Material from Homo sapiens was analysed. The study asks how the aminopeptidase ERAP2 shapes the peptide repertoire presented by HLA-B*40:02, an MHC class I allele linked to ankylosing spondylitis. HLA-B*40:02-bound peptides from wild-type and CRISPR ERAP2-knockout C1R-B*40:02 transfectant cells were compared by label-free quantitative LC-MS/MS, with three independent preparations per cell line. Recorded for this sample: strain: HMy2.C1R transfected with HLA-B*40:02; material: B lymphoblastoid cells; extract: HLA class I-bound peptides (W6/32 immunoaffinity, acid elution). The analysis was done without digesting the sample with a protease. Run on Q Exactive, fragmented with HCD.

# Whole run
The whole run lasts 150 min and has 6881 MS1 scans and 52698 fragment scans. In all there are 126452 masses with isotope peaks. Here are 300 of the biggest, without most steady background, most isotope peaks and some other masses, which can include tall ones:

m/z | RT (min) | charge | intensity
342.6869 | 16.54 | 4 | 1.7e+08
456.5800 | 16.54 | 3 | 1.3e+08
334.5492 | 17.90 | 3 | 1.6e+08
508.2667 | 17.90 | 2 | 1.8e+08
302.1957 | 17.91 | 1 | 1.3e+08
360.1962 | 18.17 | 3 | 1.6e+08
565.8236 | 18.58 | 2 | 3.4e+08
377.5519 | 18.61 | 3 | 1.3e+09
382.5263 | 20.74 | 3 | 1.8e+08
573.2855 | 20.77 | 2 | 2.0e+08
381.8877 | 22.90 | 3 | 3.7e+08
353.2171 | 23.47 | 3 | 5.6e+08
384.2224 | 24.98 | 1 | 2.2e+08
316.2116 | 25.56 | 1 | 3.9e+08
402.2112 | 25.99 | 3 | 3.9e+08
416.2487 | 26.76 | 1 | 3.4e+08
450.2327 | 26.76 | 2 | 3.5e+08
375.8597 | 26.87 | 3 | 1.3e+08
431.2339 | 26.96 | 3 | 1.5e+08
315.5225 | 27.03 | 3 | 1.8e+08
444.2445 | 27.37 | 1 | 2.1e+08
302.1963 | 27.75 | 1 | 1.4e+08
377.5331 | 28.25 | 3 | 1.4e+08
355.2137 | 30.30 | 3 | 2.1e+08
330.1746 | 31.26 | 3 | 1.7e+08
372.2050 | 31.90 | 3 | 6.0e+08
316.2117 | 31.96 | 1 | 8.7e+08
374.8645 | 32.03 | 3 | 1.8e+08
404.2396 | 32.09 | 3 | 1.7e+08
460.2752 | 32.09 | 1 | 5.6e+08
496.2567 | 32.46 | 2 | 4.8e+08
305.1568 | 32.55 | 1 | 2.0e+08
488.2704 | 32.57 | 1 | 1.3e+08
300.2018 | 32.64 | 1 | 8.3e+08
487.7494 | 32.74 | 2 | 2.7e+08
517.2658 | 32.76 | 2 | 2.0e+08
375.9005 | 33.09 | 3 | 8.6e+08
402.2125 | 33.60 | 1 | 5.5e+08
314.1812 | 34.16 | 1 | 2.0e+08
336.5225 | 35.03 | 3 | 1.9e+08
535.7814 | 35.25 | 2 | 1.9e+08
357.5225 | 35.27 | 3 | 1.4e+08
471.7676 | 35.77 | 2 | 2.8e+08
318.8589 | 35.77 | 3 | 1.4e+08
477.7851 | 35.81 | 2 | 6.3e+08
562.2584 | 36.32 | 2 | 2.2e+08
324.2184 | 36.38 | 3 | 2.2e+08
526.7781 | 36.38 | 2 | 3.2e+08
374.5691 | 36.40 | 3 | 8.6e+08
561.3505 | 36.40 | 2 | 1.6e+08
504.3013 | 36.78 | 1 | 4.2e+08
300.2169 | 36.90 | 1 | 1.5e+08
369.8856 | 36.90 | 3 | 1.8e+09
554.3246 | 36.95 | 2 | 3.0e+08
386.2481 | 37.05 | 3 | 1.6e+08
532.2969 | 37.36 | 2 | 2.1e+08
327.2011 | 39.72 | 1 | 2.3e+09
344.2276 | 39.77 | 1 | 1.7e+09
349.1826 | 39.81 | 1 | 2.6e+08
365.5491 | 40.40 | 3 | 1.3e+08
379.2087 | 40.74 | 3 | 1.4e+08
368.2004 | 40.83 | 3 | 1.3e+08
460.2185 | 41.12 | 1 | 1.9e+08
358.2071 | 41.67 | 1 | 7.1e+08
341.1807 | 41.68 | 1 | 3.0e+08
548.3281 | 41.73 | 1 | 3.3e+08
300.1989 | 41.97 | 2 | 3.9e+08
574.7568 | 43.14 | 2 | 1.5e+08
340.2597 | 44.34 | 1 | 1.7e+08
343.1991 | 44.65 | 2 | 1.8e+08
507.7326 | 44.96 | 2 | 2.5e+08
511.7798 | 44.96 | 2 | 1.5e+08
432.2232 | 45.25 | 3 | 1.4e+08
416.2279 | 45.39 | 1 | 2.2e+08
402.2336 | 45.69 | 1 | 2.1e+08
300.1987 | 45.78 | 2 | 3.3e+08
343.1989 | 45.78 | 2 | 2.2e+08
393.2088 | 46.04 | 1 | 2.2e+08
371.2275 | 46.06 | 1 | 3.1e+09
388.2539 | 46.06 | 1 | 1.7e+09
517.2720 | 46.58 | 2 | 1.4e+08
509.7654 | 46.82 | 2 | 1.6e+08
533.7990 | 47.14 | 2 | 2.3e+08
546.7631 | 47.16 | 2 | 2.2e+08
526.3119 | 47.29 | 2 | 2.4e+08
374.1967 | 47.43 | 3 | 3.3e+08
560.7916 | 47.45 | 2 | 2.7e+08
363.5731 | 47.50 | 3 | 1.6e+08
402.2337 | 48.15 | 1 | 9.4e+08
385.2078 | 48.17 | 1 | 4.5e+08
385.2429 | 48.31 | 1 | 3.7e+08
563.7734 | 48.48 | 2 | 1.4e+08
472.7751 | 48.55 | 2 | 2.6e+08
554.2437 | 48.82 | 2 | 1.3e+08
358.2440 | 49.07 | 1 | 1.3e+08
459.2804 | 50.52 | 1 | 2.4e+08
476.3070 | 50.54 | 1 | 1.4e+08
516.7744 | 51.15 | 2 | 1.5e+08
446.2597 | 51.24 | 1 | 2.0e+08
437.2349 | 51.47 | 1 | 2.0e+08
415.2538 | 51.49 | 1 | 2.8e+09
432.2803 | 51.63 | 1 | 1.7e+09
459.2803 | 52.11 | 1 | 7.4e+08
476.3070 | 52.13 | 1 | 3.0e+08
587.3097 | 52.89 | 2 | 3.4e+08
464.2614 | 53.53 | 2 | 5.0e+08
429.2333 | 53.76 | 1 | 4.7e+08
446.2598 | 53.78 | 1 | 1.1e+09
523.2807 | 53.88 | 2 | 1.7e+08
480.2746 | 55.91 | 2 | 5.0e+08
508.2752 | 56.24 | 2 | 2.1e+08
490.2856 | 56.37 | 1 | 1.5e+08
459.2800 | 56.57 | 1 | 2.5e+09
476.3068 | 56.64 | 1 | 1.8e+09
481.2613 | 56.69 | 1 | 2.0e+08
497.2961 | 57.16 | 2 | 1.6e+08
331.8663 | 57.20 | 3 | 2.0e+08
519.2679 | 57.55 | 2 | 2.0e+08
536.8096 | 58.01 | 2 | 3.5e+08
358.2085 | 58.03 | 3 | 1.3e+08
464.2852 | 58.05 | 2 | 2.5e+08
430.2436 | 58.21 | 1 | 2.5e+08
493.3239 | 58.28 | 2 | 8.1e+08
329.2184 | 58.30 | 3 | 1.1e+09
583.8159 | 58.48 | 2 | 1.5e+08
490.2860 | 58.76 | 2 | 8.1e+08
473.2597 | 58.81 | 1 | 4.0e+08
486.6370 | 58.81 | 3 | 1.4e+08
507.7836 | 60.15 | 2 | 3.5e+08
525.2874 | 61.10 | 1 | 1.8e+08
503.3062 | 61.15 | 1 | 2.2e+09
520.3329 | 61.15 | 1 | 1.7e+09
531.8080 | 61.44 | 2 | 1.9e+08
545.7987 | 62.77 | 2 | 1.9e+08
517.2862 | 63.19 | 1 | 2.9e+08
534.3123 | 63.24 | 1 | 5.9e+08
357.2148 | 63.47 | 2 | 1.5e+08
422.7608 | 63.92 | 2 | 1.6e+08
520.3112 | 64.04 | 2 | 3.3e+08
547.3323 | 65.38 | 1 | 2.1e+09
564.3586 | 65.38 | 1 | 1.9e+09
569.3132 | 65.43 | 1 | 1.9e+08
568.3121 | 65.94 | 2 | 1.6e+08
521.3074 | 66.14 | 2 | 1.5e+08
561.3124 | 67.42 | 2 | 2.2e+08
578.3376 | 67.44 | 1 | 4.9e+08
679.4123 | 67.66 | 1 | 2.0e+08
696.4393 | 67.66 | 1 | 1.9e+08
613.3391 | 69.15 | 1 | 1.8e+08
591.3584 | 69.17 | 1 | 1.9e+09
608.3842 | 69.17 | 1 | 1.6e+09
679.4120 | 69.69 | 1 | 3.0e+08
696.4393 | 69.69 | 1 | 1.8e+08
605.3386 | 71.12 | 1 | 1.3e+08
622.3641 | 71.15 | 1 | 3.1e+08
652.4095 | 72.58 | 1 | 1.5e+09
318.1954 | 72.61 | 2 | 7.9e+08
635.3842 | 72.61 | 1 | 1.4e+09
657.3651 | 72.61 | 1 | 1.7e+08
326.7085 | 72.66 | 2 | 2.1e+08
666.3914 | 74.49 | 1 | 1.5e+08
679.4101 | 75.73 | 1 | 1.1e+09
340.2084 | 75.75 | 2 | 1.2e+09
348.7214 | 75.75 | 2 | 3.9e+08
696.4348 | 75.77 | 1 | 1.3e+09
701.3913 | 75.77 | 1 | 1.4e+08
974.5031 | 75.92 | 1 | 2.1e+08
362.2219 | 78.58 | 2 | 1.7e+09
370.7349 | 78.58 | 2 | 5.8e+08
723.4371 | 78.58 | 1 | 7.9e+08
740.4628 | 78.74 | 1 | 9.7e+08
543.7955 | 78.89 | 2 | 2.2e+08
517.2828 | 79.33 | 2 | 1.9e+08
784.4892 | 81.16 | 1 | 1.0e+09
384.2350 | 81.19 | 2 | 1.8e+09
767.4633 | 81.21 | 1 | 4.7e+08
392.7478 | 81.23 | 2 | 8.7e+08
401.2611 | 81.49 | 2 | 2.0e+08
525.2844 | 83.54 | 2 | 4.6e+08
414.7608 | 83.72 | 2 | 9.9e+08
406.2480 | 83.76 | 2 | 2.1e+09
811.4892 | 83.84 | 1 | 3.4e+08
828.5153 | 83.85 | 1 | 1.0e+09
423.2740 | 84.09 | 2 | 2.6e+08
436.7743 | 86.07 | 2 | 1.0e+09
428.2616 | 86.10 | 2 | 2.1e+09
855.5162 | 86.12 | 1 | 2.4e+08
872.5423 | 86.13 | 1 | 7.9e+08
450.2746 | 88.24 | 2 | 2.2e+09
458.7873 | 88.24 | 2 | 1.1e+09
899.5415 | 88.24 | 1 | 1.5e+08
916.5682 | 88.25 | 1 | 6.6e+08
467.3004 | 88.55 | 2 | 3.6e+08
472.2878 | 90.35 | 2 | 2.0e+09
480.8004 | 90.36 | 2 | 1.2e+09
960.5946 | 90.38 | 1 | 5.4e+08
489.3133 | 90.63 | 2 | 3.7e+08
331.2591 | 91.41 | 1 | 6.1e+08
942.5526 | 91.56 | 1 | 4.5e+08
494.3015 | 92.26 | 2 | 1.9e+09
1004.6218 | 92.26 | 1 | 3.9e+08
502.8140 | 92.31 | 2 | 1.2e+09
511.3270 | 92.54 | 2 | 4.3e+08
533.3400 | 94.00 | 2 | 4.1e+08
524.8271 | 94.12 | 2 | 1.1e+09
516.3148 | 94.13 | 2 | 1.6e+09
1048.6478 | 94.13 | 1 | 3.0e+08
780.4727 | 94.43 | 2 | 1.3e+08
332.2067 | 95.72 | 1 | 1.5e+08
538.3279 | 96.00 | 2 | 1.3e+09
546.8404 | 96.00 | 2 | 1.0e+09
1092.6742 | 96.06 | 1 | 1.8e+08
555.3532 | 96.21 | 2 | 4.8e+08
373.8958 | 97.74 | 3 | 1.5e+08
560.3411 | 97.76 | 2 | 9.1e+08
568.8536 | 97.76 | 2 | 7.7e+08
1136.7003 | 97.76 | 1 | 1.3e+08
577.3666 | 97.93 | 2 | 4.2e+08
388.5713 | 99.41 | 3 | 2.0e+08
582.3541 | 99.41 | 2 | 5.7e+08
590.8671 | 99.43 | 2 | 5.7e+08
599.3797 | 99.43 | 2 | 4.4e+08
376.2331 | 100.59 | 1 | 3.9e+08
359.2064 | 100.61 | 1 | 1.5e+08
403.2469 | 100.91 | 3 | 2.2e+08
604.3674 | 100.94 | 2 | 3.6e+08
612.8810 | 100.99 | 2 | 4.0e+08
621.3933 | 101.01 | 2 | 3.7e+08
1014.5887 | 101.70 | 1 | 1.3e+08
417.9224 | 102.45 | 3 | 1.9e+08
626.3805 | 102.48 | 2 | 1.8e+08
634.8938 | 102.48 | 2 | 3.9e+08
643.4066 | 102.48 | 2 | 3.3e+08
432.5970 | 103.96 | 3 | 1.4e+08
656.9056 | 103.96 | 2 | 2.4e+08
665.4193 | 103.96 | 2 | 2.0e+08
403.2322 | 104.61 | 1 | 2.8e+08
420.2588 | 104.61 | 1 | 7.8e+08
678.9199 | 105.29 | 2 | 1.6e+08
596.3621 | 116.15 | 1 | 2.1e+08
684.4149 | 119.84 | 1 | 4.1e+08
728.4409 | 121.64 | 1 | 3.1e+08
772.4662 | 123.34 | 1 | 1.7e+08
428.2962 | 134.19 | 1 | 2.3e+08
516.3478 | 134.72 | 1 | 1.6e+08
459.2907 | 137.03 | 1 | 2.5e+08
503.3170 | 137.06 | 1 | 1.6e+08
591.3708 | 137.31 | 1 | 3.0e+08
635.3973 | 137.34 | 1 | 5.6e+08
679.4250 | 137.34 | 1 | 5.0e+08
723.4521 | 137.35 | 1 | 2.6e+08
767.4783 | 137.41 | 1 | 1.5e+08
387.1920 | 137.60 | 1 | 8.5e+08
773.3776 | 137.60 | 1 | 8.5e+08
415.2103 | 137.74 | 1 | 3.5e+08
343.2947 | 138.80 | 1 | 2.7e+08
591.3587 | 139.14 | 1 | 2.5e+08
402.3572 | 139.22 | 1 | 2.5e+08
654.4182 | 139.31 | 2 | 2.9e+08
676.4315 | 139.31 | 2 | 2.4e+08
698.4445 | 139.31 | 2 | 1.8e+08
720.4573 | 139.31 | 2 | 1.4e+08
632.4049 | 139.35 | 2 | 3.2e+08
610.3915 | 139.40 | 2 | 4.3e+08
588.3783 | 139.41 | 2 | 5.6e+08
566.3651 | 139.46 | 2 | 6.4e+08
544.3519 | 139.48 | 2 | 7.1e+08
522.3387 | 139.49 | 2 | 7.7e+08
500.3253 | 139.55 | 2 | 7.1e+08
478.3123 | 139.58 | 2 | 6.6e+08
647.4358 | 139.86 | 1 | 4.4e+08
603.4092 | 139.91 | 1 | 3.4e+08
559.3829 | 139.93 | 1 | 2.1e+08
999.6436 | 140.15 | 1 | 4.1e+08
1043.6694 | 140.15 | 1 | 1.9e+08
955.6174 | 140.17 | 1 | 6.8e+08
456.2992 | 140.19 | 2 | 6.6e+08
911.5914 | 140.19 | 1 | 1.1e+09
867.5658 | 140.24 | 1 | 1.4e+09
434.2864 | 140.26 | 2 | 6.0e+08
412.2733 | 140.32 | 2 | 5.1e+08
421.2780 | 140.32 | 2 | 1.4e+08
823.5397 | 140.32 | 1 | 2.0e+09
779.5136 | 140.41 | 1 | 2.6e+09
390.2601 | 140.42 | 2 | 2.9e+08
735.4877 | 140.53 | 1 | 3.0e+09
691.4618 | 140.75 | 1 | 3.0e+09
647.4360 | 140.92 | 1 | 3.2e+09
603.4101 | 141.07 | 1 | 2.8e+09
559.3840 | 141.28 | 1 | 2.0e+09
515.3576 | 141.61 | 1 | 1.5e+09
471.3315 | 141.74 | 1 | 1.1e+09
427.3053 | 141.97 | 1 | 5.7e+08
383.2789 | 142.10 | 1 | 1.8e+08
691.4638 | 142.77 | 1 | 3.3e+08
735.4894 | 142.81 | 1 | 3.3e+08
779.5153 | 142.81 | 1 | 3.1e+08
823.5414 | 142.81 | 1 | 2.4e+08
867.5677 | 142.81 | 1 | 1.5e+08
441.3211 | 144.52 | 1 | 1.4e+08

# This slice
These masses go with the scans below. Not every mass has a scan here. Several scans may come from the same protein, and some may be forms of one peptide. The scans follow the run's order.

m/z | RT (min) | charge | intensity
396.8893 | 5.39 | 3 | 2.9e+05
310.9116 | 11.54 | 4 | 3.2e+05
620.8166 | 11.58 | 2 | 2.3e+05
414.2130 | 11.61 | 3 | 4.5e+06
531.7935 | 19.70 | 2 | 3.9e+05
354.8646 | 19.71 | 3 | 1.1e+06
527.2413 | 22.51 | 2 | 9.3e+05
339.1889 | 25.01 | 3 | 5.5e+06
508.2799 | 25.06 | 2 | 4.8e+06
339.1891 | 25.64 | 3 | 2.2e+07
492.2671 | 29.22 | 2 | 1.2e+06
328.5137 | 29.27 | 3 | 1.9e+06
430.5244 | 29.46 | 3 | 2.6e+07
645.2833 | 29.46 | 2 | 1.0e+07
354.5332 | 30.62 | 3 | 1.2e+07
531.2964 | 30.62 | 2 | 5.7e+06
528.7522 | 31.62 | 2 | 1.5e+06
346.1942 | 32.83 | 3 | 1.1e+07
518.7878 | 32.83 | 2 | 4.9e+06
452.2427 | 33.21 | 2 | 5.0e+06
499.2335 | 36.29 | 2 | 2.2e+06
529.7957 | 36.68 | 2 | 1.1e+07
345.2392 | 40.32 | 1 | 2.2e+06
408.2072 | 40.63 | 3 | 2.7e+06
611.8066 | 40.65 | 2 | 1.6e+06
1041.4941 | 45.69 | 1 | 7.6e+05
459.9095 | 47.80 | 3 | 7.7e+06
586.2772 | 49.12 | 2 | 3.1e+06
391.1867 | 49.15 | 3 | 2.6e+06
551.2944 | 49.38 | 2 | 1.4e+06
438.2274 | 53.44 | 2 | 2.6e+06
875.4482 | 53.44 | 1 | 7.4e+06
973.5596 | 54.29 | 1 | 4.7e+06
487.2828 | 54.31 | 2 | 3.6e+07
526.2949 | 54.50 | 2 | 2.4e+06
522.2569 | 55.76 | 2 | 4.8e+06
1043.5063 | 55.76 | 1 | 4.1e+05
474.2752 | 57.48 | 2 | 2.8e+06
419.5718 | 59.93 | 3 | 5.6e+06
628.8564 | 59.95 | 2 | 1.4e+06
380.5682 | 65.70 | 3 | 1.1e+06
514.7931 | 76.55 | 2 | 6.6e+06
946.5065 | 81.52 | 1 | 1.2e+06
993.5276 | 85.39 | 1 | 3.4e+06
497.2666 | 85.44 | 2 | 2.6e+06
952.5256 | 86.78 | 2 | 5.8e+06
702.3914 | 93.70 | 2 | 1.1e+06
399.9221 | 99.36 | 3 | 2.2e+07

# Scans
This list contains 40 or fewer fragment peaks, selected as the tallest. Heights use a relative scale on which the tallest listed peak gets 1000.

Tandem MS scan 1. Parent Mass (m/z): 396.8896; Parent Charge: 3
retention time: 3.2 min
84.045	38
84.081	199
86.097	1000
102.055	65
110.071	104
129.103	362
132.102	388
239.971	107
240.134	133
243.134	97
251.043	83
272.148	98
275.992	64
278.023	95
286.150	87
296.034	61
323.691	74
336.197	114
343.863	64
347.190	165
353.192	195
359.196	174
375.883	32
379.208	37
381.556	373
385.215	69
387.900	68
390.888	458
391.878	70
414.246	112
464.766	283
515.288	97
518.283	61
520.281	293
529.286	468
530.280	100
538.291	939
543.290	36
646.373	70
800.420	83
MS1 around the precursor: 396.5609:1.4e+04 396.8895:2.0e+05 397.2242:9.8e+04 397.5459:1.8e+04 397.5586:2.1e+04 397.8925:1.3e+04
Peak assignments:
132.102  y1 +L
518.283  y4 +EKE
646.373  y5 +K
323.691  y5(2+)
286.150  b2 +RE
414.246  b3 +K
543.290  b4 +E
272.148  b4(2+)
336.197  b5(2+) +K
800.420  b6 +E
464.766  b7(2+) +K
529.286  b8(2+) +E
243.134  y2-H2O
379.208  y6-H2O(2+)
520.281  b8-H2O(2+)
390.888  precursor-H2O(3+)
84.045  imm(E-H2O)
84.081  imm(K-NH3)
86.097  imm(L/I)
102.055  imm(E)
Candidate: REKEKEKEL
Estimated confidence: high
Could also be: n/a

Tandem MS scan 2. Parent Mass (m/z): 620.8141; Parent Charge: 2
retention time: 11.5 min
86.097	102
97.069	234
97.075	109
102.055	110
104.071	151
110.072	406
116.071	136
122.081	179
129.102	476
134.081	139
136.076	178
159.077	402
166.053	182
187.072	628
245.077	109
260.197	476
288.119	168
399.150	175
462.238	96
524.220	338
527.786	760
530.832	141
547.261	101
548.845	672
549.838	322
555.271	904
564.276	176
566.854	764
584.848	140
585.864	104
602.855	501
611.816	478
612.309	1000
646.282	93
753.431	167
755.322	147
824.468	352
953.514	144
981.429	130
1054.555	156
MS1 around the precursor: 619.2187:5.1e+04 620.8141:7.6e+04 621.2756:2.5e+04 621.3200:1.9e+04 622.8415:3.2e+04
Peak assignments:
260.197  y2 +KL
753.431  y6
824.468  y7 +A
953.514  y8 +E
1054.555  y9 +T
527.786  y9(2+)
187.072  b2 +GE
288.119  b3 +T
981.429  b9
555.271  b10(2+) +K
399.150  b4-H2O
159.077  a2
611.816  precursor-H2O(2+)
612.309  precursor-NH3(2+)
86.097  imm(L/I)
102.055  imm(E)
110.072  imm(H)
Candidate: GETEANNHKKL
Estimated confidence: fairly high
Could also be: n/a

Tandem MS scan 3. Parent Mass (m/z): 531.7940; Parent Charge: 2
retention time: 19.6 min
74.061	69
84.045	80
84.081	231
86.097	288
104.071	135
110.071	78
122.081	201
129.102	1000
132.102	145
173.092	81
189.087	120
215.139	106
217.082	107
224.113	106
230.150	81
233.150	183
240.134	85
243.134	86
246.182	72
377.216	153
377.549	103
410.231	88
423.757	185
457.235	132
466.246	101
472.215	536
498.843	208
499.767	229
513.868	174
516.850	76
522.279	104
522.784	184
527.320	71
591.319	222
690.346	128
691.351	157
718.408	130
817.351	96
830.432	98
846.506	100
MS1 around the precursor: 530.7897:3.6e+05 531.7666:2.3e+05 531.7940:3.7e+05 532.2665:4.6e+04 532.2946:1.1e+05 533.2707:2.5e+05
Peak assignments:
132.102  y1 +L
233.150  y2 +T
718.408  y8
846.506  y9 +K
423.757  y9(2+)
217.082  b2 +SE
830.432  b9
466.246  b10(2+) +T
215.139  y2-H2O
189.087  a2
522.784  precursor-H2O(2+)
74.061  imm(T)
84.045  imm(E-H2O)
84.081  imm(K-NH3)
86.097  imm(L/I)
Candidate: SEKGKAGTATL
Estimated confidence: fairly high
Could also be: n/a

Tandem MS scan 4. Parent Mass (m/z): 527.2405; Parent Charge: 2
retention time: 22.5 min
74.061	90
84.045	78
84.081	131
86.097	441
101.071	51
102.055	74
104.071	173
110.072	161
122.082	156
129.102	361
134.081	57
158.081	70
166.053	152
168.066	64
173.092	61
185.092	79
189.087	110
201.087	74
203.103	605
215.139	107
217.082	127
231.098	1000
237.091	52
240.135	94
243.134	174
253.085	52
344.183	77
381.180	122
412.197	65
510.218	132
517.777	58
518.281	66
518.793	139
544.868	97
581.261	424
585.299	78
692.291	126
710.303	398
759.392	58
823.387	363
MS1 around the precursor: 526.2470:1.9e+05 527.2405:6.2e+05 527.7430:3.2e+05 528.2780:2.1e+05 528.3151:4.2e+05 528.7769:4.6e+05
Peak assignments:
166.053  y1 +M[Oxidation]
253.085  y2 +S
381.180  y3 +K
510.218  y4 +E
581.261  y5 +A
710.303  y6 +E
823.387  y7 +I
412.197  y7(2+)
231.098  b2 +TE
344.183  b3 +I
189.087  y2-CH4SO
692.291  y6-H2O
759.392  y7-CH4SO
74.061  a1
203.103  a2
173.092  int. EA-CO
201.087  int. EA
215.139  int. EI-CO
243.134  int. EI
84.045  imm(E-H2O)
84.081  imm(K-NH3)
86.097  imm(L/I)
102.055  imm(E)
Candidate: TEIEAEKSM[Oxidation]
Estimated confidence: high
Could also be: n/a

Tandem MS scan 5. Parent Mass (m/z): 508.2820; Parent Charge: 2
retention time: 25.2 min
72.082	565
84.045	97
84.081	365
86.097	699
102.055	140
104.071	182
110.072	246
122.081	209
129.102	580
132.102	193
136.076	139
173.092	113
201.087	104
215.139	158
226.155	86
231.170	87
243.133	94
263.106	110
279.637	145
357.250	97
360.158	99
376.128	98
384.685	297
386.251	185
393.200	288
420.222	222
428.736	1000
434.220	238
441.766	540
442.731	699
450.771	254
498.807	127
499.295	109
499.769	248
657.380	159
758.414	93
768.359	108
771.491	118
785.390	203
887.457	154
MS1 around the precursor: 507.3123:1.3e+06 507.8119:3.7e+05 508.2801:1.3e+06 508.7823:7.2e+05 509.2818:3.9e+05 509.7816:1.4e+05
Peak assignments:
132.102  y1 +L
231.170  y2 +V
758.414  y6
887.457  y7 +E
785.390  b6
393.200  b6(2+)
442.731  b7(2+) +V
768.359  b6-NH3
384.685  b6-NH3(2+)
434.220  b7-NH3(2+)
386.251  a3
499.769  precursor-NH3(2+)
72.082  imm(V)
84.045  imm(E-H2O)
84.081  imm(K-NH3)
86.097  imm(L/I)
102.055  imm(E)
Candidate: KEREQNVL
Estimated confidence: high
Could also be: n/a

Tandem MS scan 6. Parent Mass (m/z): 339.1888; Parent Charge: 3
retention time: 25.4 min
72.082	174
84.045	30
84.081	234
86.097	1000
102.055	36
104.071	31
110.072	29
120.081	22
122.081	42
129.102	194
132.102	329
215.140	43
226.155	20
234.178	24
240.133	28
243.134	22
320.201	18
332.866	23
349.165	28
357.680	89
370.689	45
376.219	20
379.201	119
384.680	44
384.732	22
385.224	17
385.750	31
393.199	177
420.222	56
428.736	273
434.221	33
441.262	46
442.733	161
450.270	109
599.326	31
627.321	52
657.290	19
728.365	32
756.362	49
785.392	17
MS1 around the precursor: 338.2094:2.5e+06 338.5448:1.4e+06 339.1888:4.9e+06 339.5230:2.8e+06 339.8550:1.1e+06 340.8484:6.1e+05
The same neutral mass as scan 5, at another charge and at about the same time. Recurring here: scan 5's b6, b6(2+), b7(2+) and y1.
Peak assignments:
132.102  y1 +L
785.392  b6
393.199  b6(2+)
442.733  b7(2+) +V
240.133  b2-H2O
384.680  b6-NH3(2+)
434.221  b7-NH3(2+)
72.082  imm(V)
84.045  imm(E-H2O)
84.081  imm(K-NH3)
86.097  imm(L/I)
102.055  imm(E)
Candidate: KEREQNVL
Estimated confidence: fairly high
Could also be: n/a

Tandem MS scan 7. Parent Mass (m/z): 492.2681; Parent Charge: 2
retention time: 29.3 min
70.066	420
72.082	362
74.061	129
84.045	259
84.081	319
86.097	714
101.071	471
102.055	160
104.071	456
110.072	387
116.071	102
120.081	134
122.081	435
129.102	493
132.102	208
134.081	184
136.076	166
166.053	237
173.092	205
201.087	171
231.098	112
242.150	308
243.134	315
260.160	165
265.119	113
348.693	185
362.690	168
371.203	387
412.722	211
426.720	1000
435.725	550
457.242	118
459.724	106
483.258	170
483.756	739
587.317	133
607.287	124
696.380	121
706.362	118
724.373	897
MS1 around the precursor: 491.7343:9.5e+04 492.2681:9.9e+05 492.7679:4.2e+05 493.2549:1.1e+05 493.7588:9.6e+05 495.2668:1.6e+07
Peak assignments:
132.102  y1 +I
260.160  y2 +Q
231.098  b2 +TE
587.317  b5 +RLS
724.373  b6 +H
362.690  b6(2+)
426.720  b7(2+) +Q
242.150  y2-H2O
243.134  y2-NH3
706.362  b6-H2O
74.061  a1
696.380  a6
483.258  precursor-H2O(2+)
483.756  precursor-NH3(2+)
84.045  imm(E-H2O)
86.097  imm(L/I)
101.071  imm(Q)
102.055  imm(E)
110.072  imm(H)
Candidate: TERLSHQI
Estimated confidence: high
Could also be: n/a

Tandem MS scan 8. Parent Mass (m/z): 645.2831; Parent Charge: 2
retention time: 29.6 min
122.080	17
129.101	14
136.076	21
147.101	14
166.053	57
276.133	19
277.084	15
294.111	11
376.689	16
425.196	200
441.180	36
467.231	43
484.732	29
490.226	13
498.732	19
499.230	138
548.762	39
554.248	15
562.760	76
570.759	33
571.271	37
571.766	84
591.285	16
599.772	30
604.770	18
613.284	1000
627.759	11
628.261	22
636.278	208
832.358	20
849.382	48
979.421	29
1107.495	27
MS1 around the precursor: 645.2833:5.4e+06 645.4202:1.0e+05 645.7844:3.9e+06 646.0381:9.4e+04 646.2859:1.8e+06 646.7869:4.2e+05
Peak assignments:
166.053  y1 +M[Oxidation]
294.111  y2 +Q
441.180  y3 +F
499.230  y7(2+)
849.382  b6
425.196  b6(2+)
498.732  b7(2+) +F
562.760  b8(2+) +Q
277.084  y2-NH3
467.231  y7-CH4SO(2+)
832.358  b6-NH3
979.421  b7-NH3
1107.495  b8-NH3
554.248  b8-NH3(2+)
613.284  precursor-CH4SO(2+)
636.278  precursor-H2O(2+)
136.076  imm(Y)
Candidate: YERREDFQM[Oxidation]
Estimated confidence: high
Could also be: n/a

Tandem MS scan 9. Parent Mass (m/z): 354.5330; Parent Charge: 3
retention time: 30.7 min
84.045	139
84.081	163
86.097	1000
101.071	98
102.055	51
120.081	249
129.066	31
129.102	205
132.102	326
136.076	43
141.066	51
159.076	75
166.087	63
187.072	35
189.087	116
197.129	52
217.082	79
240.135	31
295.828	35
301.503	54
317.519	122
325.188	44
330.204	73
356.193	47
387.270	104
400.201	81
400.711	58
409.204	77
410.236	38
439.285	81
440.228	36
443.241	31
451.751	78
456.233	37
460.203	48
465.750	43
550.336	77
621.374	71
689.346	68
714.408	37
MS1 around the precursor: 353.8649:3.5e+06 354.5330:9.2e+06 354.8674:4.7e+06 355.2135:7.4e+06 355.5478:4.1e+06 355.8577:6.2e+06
Peak assignments:
132.102  y1 +L
217.082  b2 +SE
460.203  b4 +KD
689.346  b6 +TK
409.204  b7(2+) +Q
465.750  b8(2+) +I
400.201  b7-H2O(2+)
189.087  a2
84.045  imm(E-H2O)
84.081  imm(K-NH3)
86.097  imm(L/I)
101.071  imm(Q)
102.055  imm(E)
Candidate: SEKDTKQIL
Estimated confidence: high
Could also be: n/a

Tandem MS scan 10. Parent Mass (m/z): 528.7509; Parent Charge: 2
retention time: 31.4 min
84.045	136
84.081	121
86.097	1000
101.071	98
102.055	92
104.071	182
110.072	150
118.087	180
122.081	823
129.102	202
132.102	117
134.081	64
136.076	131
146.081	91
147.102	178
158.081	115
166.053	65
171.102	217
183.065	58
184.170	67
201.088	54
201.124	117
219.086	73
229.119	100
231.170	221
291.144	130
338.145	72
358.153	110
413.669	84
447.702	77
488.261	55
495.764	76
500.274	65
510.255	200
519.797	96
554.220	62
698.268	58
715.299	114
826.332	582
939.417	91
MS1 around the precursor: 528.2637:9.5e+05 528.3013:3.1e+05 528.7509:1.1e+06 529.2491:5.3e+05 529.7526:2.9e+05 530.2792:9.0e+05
Peak assignments:
118.087  y1 +V
231.170  y2 +L
201.088  b2 +AE
338.145  b3 +H
554.220  b5 +SE
698.268  b7 +SG
826.332  b8 +Q
413.669  b8(2+)
939.417  b9 +L
84.045  imm(E-H2O)
86.097  imm(L/I)
101.071  imm(Q)
102.055  imm(E)
110.072  imm(H)
Candidate: AEHSESGQLV
Estimated confidence: high
Could also be: n/a

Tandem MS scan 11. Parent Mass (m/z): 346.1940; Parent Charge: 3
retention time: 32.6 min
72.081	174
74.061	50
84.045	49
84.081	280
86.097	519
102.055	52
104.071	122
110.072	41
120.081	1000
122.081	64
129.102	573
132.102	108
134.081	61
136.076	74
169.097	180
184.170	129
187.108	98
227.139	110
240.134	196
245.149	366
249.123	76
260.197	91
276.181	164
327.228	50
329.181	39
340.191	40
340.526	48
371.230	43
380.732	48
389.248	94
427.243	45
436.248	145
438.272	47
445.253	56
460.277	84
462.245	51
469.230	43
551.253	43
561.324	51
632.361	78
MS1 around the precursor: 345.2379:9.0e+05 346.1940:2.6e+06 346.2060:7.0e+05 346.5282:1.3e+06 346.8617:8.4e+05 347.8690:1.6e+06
Peak assignments:
132.102  y1 +I
260.197  y2 +K
460.277  y4 +AE
561.324  y5 +T
632.361  y6 +A
380.732  y7(2+) +K
445.253  y8(2+) +E
371.230  y3-H2O
436.248  y8-H2O(2+)
249.123  a2
340.191  precursor-H2O(3+)
329.181  int. EKA
74.061  imm(T)
84.045  imm(E-H2O)
84.081  imm(K-NH3)
86.097  imm(L/I)
102.055  imm(E)
120.081  imm(F)
340.526  precursor-H2O(3+) isotope
Candidate: FEKATAEKI
Estimated confidence: high
Could also be: n/a

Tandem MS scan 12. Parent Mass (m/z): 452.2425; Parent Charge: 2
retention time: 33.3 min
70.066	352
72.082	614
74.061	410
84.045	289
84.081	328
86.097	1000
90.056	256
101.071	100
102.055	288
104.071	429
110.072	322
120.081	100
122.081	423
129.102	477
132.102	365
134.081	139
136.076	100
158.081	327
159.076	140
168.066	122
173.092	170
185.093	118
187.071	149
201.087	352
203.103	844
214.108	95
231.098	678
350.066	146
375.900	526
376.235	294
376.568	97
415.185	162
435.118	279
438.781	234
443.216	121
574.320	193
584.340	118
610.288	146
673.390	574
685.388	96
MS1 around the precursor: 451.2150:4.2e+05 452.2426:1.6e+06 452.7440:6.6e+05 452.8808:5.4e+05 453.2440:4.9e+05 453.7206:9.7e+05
Peak assignments:
90.056  y1 +A
574.320  y5
673.390  y6 +V
231.098  b2 +TE
685.388  b6
201.087  y2-H2O
74.061  a1
203.103  a2
72.082  imm(V)
84.045  imm(E-H2O)
84.081  imm(K-NH3)
86.097  imm(L/I)
102.055  imm(E)
Candidate: TEVKINEA
Estimated confidence: high
Could also be: n/a

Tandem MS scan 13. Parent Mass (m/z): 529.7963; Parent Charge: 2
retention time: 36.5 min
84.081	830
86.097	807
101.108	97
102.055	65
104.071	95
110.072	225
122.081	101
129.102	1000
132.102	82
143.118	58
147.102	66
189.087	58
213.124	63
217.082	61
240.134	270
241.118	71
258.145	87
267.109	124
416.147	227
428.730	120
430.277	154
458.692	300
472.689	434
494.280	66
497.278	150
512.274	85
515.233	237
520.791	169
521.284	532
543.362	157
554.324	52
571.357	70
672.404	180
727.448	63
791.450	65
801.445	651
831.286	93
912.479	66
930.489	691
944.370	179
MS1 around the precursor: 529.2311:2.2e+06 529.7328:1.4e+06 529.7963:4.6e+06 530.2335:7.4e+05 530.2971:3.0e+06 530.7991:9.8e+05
Peak assignments:
430.277  y4
543.362  y5 +I
672.404  y6 +E
801.445  y7 +E
930.489  y8 +E
258.145  b2 +KE
428.730  b7(2+)
912.479  y8-H2O
240.134  b2-H2O
241.118  b2-NH3
101.108  a1
520.791  precursor-H2O(2+)
521.284  precursor-NH3(2+)
84.081  imm(K-NH3)
86.097  imm(L/I)
102.055  imm(E)
Candidate: KEEEIARIA
Estimated confidence: high
Could also be: n/a

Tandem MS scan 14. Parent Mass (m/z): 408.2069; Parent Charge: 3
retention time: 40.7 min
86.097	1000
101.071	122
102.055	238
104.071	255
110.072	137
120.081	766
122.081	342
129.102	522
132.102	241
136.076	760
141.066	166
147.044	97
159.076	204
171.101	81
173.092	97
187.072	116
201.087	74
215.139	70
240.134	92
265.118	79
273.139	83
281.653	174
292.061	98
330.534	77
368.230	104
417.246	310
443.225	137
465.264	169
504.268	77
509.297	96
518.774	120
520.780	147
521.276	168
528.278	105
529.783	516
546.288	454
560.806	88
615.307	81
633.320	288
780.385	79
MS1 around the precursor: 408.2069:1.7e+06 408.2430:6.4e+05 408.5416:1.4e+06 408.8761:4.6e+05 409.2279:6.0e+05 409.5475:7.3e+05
Peak assignments:
132.102  y1 +I
417.246  y3 +ER
546.288  y4 +E
633.320  y5 +S
780.385  y6 +F
518.774  y8(2+) +KQ
187.072  b2 +GE
443.225  b4 +KQ
528.278  y4-H2O
615.307  y5-H2O
159.076  a2
86.097  imm(L/I)
101.071  imm(Q)
102.055  imm(E)
120.081  imm(F)
Candidate: GEKQFSEERI
Estimated confidence: high
Could also be: n/a

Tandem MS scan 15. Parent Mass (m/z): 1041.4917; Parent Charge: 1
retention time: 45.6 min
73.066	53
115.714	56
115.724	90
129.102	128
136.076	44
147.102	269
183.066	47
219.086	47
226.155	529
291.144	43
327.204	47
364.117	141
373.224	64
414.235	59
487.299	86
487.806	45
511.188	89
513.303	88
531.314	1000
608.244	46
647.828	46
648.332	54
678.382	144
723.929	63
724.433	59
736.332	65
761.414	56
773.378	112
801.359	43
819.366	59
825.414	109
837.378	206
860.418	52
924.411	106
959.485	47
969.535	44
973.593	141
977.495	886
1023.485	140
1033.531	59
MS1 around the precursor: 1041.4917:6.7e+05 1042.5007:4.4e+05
Peak assignments:
531.314  y5
678.382  y6 +F
825.414  y7 +M[Oxidation]
364.117  b3 +SEM[Oxidation]
511.188  b4 +F
608.244  b5 +P
736.332  b6 +K
837.378  b7 +T
924.411  b8 +S
513.303  y5-H2O
761.414  y7-CH4SO
773.378  b7-CH4SO
819.366  b7-H2O
860.418  b8-CH4SO
977.495  precursor-CH4SO
1023.485  precursor-H2O
226.155  int. PK
327.204  int. PKT
373.224  int. FPK
414.235  int. PKTS
Candidate: SEM[Oxidation]FPKTSV
Estimated confidence: high
Could also be: n/a

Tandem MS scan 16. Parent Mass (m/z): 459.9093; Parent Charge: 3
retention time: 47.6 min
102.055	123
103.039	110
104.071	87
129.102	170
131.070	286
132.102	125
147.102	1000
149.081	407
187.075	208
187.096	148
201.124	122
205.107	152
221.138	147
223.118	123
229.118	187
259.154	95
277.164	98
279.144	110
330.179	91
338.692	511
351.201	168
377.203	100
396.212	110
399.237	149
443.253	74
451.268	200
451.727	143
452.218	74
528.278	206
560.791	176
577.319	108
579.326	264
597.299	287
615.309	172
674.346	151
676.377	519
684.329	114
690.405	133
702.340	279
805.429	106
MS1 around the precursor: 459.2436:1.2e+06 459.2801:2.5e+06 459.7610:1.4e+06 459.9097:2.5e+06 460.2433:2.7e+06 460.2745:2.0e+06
Peak assignments:
132.102  y1 +L
451.268  y3 +YR
579.326  y4 +Q
676.377  y5 +P
338.692  y5(2+)
399.237  b3 +REI
528.278  b4 +E
615.309  b5 +S
702.340  b6 +S
330.179  y5-NH3(2+)
597.299  b5-H2O
684.329  b6-H2O
674.346  a6
102.055  imm(E)
Candidate: REIESSPQYRL
Estimated confidence: fairly high
Could also be: n/a

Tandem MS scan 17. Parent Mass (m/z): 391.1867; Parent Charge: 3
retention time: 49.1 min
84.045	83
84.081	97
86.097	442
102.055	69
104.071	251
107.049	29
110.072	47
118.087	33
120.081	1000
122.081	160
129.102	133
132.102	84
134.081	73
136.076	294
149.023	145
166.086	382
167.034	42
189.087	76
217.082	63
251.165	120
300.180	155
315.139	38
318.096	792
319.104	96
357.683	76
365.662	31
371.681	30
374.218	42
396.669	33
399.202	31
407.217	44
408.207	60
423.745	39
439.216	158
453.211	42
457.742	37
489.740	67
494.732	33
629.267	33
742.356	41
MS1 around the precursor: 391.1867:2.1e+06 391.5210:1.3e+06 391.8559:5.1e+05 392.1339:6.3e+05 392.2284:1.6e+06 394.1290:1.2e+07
Peak assignments:
166.086  y1 +F
217.082  b2 +SE
629.267  b5 +KHM[Oxidation]
315.139  b5(2+)
742.356  b6 +I
371.681  b6(2+)
453.211  b7(2+) +Y
494.732  b8-H2O(2+)
189.087  a2
84.045  imm(E-H2O)
84.081  imm(K-NH3)
86.097  imm(L/I)
102.055  imm(E)
110.072  imm(H)
120.081  imm(F)
136.076  imm(Y)
Candidate: SEKHM[Oxidation]IYTF
Estimated confidence: high
Could also be: n/a

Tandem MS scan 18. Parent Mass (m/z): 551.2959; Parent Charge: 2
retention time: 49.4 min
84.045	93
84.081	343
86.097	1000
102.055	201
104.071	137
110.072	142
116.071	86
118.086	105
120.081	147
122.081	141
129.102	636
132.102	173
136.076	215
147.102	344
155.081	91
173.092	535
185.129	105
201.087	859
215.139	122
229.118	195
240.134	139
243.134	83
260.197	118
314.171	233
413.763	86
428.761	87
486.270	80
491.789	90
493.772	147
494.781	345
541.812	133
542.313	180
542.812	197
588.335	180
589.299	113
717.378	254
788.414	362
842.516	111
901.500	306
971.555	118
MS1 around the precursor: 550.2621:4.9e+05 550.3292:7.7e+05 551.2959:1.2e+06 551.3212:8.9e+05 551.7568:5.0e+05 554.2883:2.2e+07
Peak assignments:
132.102  y1 +L
260.197  y2 +K
588.335  y5 +AQE
717.378  y6 +E
788.414  y7 +A
901.500  y8 +L
201.087  b2 +AE
314.171  b3 +L
173.092  a2
185.129  int. LA
215.139  int. EL-CO
243.134  int. EL
84.045  imm(E-H2O)
84.081  imm(K-NH3)
86.097  imm(L/I)
102.055  imm(E)
Candidate: AELAEAQEKL
Estimated confidence: high
Could also be: n/a

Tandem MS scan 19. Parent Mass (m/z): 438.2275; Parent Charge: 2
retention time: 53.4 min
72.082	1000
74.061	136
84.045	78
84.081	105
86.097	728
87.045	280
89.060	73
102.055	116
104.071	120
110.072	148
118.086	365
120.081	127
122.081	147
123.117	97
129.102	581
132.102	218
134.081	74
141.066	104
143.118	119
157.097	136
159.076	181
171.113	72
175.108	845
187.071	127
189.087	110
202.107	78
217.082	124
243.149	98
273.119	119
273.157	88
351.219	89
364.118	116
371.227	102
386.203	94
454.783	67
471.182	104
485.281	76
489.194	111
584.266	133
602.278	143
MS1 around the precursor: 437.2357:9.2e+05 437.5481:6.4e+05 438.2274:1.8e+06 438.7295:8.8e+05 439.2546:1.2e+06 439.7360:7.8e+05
Peak assignments:
118.086  y1 +V
175.108  y2 +G
217.082  b2 +SE
489.194  b5 +SGQ
602.278  b6 +L
157.097  y2-H2O
471.182  b5-H2O
584.266  b6-H2O
189.087  a2
273.119  int. SGQ
386.203  int. SGQL
72.082  imm(V)
84.045  imm(E-H2O)
86.097  imm(L/I)
102.055  imm(E)
Candidate: SESGQLVGV
Estimated confidence: high
Could also be: n/a

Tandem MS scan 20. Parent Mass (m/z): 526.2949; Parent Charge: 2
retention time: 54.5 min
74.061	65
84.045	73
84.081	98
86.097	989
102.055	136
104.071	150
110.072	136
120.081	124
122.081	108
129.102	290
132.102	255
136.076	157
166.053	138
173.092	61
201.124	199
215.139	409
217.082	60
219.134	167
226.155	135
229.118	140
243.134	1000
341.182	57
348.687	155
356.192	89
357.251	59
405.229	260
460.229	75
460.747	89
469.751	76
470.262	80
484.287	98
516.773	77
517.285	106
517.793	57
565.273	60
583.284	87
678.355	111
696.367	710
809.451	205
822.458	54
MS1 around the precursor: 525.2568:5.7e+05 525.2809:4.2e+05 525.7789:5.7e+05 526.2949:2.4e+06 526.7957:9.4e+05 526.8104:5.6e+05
Peak assignments:
132.102  y1 +L
219.134  y2 +S
356.192  y3 +H
484.287  y4 +K
696.367  y6 +PD
348.687  y6(2+)
809.451  y7 +L
405.229  y7(2+)
469.751  y8(2+) +E
243.134  b2 +LE
460.747  b8(2+)
201.124  y2-H2O
678.355  y6-H2O
215.139  a2
517.285  precursor-H2O(2+)
341.182  int. PDK
565.273  int. PDKHS
84.045  imm(E-H2O)
84.081  imm(K-NH3)
86.097  imm(L/I)
102.055  imm(E)
110.072  imm(H)
Candidate: LELPDKHSL
Estimated confidence: high
Could also be: n/a

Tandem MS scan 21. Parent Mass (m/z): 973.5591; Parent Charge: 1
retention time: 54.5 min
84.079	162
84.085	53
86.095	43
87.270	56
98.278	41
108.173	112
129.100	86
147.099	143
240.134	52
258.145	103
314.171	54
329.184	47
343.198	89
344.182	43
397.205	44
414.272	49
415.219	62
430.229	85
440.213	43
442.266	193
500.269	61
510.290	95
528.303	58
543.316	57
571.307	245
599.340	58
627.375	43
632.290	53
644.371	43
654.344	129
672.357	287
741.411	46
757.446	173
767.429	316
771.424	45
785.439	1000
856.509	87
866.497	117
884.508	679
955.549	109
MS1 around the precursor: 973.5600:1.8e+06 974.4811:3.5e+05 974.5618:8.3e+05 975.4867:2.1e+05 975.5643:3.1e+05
Peak assignments:
258.145  b2 +KE
329.184  b3 +A
442.266  b4 +I
571.307  b5 +E
672.357  b6 +T
785.439  b7 +I
884.508  b8 +V
627.375  y6-H2O
654.344  b6-H2O
767.429  b7-H2O
866.497  b8-H2O
414.272  a4
543.316  a5
757.446  a7
856.509  a8
955.549  precursor-H2O
314.171  int. EAI
344.182  int. IET
415.219  int. AIET
84.079  imm(K-NH3)
86.095  imm(L/I)
Candidate: KEAIETIVA
Estimated confidence: fairly high
Could also be: n/a

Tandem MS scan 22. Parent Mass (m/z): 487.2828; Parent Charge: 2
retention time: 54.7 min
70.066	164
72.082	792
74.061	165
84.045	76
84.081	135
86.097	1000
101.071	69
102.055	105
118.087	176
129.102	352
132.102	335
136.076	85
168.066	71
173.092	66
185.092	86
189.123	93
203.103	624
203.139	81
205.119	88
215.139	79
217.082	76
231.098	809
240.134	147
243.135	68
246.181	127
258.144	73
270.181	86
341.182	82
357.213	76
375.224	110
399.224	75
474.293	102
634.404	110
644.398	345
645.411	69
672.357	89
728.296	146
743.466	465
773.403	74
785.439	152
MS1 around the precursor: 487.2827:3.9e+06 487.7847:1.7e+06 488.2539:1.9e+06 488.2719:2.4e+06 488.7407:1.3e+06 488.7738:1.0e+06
Peak assignments:
118.087  y1 +V
246.181  y2 +K
375.224  y3 +E
474.293  y4 +V
644.398  y6 +GL
743.466  y7 +V
231.098  b2 +TE
357.213  y3-H2O
74.061  a1
203.103  a2
240.134  int. EK-H2O
258.144  int. EK
270.181  int. VGL
399.224  int. EVGL
72.082  imm(V)
84.045  imm(E-H2O)
84.081  imm(K-NH3)
86.097  imm(L/I)
102.055  imm(E)
Candidate: TEVGLVEKV
Estimated confidence: high
Could also be: n/a

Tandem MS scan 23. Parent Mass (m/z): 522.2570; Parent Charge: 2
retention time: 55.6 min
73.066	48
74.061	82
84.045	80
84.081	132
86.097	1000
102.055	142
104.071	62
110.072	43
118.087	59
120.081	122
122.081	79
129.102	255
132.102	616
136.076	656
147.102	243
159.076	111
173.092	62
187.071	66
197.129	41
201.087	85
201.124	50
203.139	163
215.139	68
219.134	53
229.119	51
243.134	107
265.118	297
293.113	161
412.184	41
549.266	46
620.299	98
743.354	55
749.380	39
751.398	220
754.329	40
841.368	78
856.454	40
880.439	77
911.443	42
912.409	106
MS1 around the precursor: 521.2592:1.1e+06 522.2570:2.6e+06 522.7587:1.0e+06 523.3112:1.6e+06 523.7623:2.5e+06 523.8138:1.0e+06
Peak assignments:
132.102  y1 +L
203.139  y2 +A
751.398  y7
880.439  y8 +E
293.113  b2 +YE
841.368  b7
912.409  b8 +A
412.184  b7-H2O(2+)
265.118  a2
159.076  int. SA
187.071  int. GE
84.045  imm(E-H2O)
84.081  imm(K-NH3)
86.097  imm(L/I)
102.055  imm(E)
120.081  imm(F)
136.076  imm(Y)
Candidate: YEKFGESAL
Estimated confidence: high
Could also be: n/a

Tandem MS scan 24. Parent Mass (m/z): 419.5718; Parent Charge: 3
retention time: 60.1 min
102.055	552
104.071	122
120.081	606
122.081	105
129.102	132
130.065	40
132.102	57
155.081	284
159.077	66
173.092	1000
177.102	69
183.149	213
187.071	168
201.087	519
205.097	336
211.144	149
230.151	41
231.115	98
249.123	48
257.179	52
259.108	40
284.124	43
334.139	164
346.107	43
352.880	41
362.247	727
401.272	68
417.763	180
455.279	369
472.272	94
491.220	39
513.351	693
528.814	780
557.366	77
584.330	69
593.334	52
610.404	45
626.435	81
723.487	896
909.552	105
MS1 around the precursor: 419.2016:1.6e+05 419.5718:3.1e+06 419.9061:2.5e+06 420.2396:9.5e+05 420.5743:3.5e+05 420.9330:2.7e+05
Peak assignments:
132.102  y1 +L
513.351  y4 +PKR
257.179  y4(2+)
626.435  y5 +L
723.487  y6 +P
362.247  y6(2+)
909.552  y8 +GE
455.279  y8(2+)
528.814  y9(2+) +F
352.880  y9(3+)
593.334  y10(2+) +E
201.087  b2 +AE
417.763  y7-H2O(2+)
584.330  y10-H2O(2+)
173.092  a2
159.077  int. GE-CO
177.102  int. FG-CO
183.149  int. PL-CO
187.071  int. GE
205.097  int. FG
211.144  int. PL
284.124  int. GEP
334.139  int. EFG
102.055  imm(E)
120.081  imm(F)
Candidate: AEFGEPLPKRL
Estimated confidence: high
Could also be: n/a

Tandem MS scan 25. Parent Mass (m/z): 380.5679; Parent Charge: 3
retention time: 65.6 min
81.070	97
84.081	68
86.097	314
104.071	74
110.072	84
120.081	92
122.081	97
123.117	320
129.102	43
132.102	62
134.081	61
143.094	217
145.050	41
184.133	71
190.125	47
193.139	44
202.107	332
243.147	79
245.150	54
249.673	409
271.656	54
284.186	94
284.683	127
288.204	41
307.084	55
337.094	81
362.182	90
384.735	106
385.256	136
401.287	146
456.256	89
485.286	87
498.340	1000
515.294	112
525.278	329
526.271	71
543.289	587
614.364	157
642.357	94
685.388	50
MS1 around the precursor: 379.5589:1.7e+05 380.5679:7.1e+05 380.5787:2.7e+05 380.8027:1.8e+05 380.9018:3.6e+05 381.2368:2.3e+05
Peak assignments:
132.102  y1 +L
288.204  y2 +R
401.287  y3 +L
498.340  y4 +P
249.673  y4(2+)
456.256  b4
543.289  b5 +S
642.357  b6 +V
525.278  b5-H2O
515.294  a5
614.364  a6
86.097  imm(L/I)
Candidate: RELGSVPLRL
Estimated confidence: high
Could also be: n/a

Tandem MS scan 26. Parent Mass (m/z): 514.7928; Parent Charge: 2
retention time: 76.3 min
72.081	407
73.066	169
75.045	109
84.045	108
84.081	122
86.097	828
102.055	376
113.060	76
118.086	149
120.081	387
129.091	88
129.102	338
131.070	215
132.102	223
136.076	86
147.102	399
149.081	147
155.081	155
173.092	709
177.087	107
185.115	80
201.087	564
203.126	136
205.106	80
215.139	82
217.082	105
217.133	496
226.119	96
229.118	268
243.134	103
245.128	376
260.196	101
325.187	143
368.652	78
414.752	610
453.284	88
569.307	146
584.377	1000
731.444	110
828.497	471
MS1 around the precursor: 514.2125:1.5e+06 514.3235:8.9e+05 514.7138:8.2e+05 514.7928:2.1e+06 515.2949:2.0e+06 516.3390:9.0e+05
Peak assignments:
132.102  y1 +L
260.196  y2 +K
584.377  y5 +PQV
731.444  y6 +F
828.497  y7 +P
414.752  y7(2+)
201.087  b2 +AE
173.092  a2
217.133  int. PF-CO
226.119  int. PQ
245.128  int. PF
325.187  int. PQV
453.284  int. PQVK
569.307  int. PFPQV
72.081  imm(V)
84.045  imm(E-H2O)
84.081  imm(K-NH3)
86.097  imm(L/I)
102.055  imm(E)
120.081  imm(F)
Candidate: AEPFPQVKL
Estimated confidence: high
Could also be: n/a

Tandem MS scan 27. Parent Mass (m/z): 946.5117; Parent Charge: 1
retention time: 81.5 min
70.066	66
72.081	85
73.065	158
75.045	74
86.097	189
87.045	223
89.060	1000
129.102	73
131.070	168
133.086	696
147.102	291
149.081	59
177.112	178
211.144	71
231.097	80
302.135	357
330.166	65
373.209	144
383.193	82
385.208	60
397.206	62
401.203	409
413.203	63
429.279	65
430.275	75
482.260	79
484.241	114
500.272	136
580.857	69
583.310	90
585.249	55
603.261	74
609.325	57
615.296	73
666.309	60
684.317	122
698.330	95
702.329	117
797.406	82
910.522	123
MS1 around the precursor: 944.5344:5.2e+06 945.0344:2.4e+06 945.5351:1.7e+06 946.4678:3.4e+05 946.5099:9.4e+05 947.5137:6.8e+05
Peak assignments:
231.097  b2 +TE
302.135  b3 +A
401.203  b4 +V
500.272  b5 +V
615.296  b6 +D
702.329  b7 +S
383.193  b4-H2O
482.260  b5-H2O
684.317  b7-H2O
797.406  b8-H2O
373.209  a4
385.208  int. AVVD
72.081  imm(V)
86.097  imm(L/I)
Candidate: TEAVVDSIL
Estimated confidence: high
Could also be: n/a

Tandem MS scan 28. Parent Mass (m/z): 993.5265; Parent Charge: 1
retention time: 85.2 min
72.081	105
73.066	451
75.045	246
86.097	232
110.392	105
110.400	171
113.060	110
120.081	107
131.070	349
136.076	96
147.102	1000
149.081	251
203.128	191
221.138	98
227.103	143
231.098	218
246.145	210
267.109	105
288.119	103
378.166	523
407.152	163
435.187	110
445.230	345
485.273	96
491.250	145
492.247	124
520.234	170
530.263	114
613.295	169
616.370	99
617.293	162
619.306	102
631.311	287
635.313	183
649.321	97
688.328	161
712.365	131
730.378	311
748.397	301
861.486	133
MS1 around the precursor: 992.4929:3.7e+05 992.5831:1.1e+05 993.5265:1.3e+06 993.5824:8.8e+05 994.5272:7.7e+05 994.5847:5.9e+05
Peak assignments:
246.145  y2 +NI
616.370  y6
231.098  b2 +TE
378.166  b3 +F
491.250  b4 +I
649.321  b6 +GT
485.273  y5-H2O
530.263  b5-H2O
631.311  b6-H2O
730.378  b7-H2O
72.081  imm(V)
86.097  imm(L/I)
120.081  imm(F)
Candidate: TEFIGTVNI
Estimated confidence: high
Could also be: n/a

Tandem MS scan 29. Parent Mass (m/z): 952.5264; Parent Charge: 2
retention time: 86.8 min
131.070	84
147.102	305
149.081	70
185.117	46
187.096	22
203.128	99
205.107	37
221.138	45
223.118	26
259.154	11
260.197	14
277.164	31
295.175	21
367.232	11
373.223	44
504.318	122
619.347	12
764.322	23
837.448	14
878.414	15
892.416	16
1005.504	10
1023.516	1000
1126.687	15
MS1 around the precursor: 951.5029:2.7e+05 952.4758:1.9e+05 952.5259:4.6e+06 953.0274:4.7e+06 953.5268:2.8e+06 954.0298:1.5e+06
Peak assignments: none
Candidate: no confident match

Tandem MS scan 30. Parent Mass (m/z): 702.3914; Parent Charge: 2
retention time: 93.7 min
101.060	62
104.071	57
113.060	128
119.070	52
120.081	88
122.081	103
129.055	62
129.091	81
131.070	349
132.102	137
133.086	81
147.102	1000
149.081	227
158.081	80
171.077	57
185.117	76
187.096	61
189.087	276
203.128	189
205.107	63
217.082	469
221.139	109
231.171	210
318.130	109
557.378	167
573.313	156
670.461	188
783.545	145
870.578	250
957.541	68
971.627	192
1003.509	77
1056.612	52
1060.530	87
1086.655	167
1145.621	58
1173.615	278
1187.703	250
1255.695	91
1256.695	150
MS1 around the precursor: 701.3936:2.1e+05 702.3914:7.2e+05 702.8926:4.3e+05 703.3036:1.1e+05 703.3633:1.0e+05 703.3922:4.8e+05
Peak assignments:
132.102  y1 +L
231.171  y2 +V
557.378  y5 +RGL
670.461  y6 +I
783.545  y7 +L
870.578  y8 +S
971.627  y9 +T
1086.655  y10 +D
1187.703  y11 +T
217.082  b2 +SE
318.130  b3 +T
1003.509  b9
1060.530  b10 +G
1173.615  b11 +L
189.087  a2
1145.621  a11
Candidate: SETDTSLIRGLVL
Estimated confidence: high
Could also be: n/a

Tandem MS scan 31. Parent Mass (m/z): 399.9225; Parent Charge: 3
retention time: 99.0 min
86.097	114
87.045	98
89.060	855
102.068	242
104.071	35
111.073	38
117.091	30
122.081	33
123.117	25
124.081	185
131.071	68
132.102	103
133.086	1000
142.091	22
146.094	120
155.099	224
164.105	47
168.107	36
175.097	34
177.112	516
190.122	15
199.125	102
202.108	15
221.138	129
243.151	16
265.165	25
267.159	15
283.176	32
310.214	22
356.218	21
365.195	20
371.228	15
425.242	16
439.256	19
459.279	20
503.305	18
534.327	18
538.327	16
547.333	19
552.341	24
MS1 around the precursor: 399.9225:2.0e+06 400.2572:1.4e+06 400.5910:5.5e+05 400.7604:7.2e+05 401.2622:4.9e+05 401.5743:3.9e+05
Peak assignments: none
Candidate: unassigned

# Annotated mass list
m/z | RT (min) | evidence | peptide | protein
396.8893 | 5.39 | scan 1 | REKEKEKEL | DHX15
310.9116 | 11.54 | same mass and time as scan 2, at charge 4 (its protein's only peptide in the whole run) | GETEANNHKKL | UBA2 (rests on one peptide)
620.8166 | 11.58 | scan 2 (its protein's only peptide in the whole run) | GETEANNHKKL | UBA2 (rests on one peptide)
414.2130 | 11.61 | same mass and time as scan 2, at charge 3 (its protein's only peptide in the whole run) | GETEANNHKKL | UBA2 (rests on one peptide)
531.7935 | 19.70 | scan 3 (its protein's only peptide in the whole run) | SEKGKAGTATL | VPS35L (rests on one peptide)
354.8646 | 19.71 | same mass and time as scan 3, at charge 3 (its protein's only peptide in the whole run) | SEKGKAGTATL | VPS35L (rests on one peptide)
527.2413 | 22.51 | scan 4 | TEIEAEKSM[Oxidation] | LRBA
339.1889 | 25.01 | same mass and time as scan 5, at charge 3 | KEREQNVL | HELLS
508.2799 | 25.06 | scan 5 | KEREQNVL | HELLS
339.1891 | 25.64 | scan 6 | KEREQNVL | HELLS
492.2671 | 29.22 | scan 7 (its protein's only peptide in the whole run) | TERLSHQI | RTN2 (rests on one peptide)
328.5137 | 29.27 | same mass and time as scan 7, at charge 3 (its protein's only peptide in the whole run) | TERLSHQI | RTN2 (rests on one peptide)
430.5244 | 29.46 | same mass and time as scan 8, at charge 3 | YERREDFQM[Oxidation] | DOCK2
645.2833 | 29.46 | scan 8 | YERREDFQM[Oxidation] | DOCK2
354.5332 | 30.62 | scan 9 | SEKDTKQIL | RUVBL2
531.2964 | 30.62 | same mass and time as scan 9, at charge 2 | SEKDTKQIL | RUVBL2
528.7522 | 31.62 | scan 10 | AEHSESGQLV | CCT6A
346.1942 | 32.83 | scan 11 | FEKATAEKI | DNAH17
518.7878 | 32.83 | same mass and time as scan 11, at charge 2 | FEKATAEKI | DNAH17
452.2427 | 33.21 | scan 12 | TEVKINEA | DNAH17 (or a close relative)
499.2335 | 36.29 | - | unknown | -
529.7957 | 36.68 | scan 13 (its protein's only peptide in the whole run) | KEEEIARIA | TCEA2 (rests on one peptide)
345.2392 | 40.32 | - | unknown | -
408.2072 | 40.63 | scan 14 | GEKQFSEERI | FEN1
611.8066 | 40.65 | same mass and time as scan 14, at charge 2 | GEKQFSEERI | FEN1
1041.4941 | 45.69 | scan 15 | SEM[Oxidation]FPKTSV | ZNF217
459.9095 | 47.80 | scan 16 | REIESSPQYRL | ATXN2L
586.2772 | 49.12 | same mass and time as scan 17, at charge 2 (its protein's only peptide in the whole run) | SEKHM[Oxidation]IYTF | MKLN1 (rests on one peptide)
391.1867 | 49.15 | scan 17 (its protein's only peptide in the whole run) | SEKHM[Oxidation]IYTF | MKLN1 (rests on one peptide)
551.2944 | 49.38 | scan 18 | AELAEAQEKL | DNAH17
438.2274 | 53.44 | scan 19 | SESGQLVGV | CCT6A
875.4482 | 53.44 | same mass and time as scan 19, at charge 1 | SESGQLVGV | CCT6A
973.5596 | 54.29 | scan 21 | KEAIETIVA | GNAS
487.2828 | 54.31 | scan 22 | TEVGLVEKV | LRBA
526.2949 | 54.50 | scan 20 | LELPDKHSL | RPL7L1
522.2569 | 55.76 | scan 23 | YEKFGESAL | HPS5
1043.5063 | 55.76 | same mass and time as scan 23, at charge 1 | YEKFGESAL | HPS5
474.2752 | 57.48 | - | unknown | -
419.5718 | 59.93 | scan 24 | AEFGEPLPKRL | ZNF217
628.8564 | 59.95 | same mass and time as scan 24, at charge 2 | AEFGEPLPKRL | ZNF217
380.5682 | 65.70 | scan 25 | RELGSVPLRL | MTHFSD
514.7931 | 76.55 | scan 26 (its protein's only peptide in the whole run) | AEPFPQVKL | PRKD3 (rests on one peptide)
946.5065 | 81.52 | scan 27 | TEAVVDSIL | CCT6A
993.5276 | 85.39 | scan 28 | TEFIGTVNI | LRBA
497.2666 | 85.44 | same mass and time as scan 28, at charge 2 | TEFIGTVNI | LRBA
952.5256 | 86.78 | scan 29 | unknown | -
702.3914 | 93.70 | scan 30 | SETDTSLIRGLVL | CCT6A
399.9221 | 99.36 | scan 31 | unknown | -

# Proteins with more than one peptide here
- Scans 4, 22 and 28: 3 peptides of Lipopolysaccharide-responsive and beige-like anchor protein (LRBA, P50851). These scans cover residues 129-137, 596-604 and 1426-1434 of its 2863 residues.
- Scans 10, 19, 27 and 30: 4 peptides of T-complex protein 1 subunit zeta (CCT6A, P40227). These scans cover residues 169-177, 200-212 and 468-479 of its 531 residues.
- Scans 11, 12 and 18: 3 peptides of Dynein axonemal heavy chain 17 (DNAH17, Q9UFH2). These scans cover residues 3270-3279, 3300-3308 and 3640-3647 of its 4462 residues. 1 of the peptides could also come from a close relative.
- Scans 15 and 24: 2 peptides of Zinc finger protein 217 (ZNF217, O75362). These scans cover residues 839-847 and 910-920 of its 1048 residues.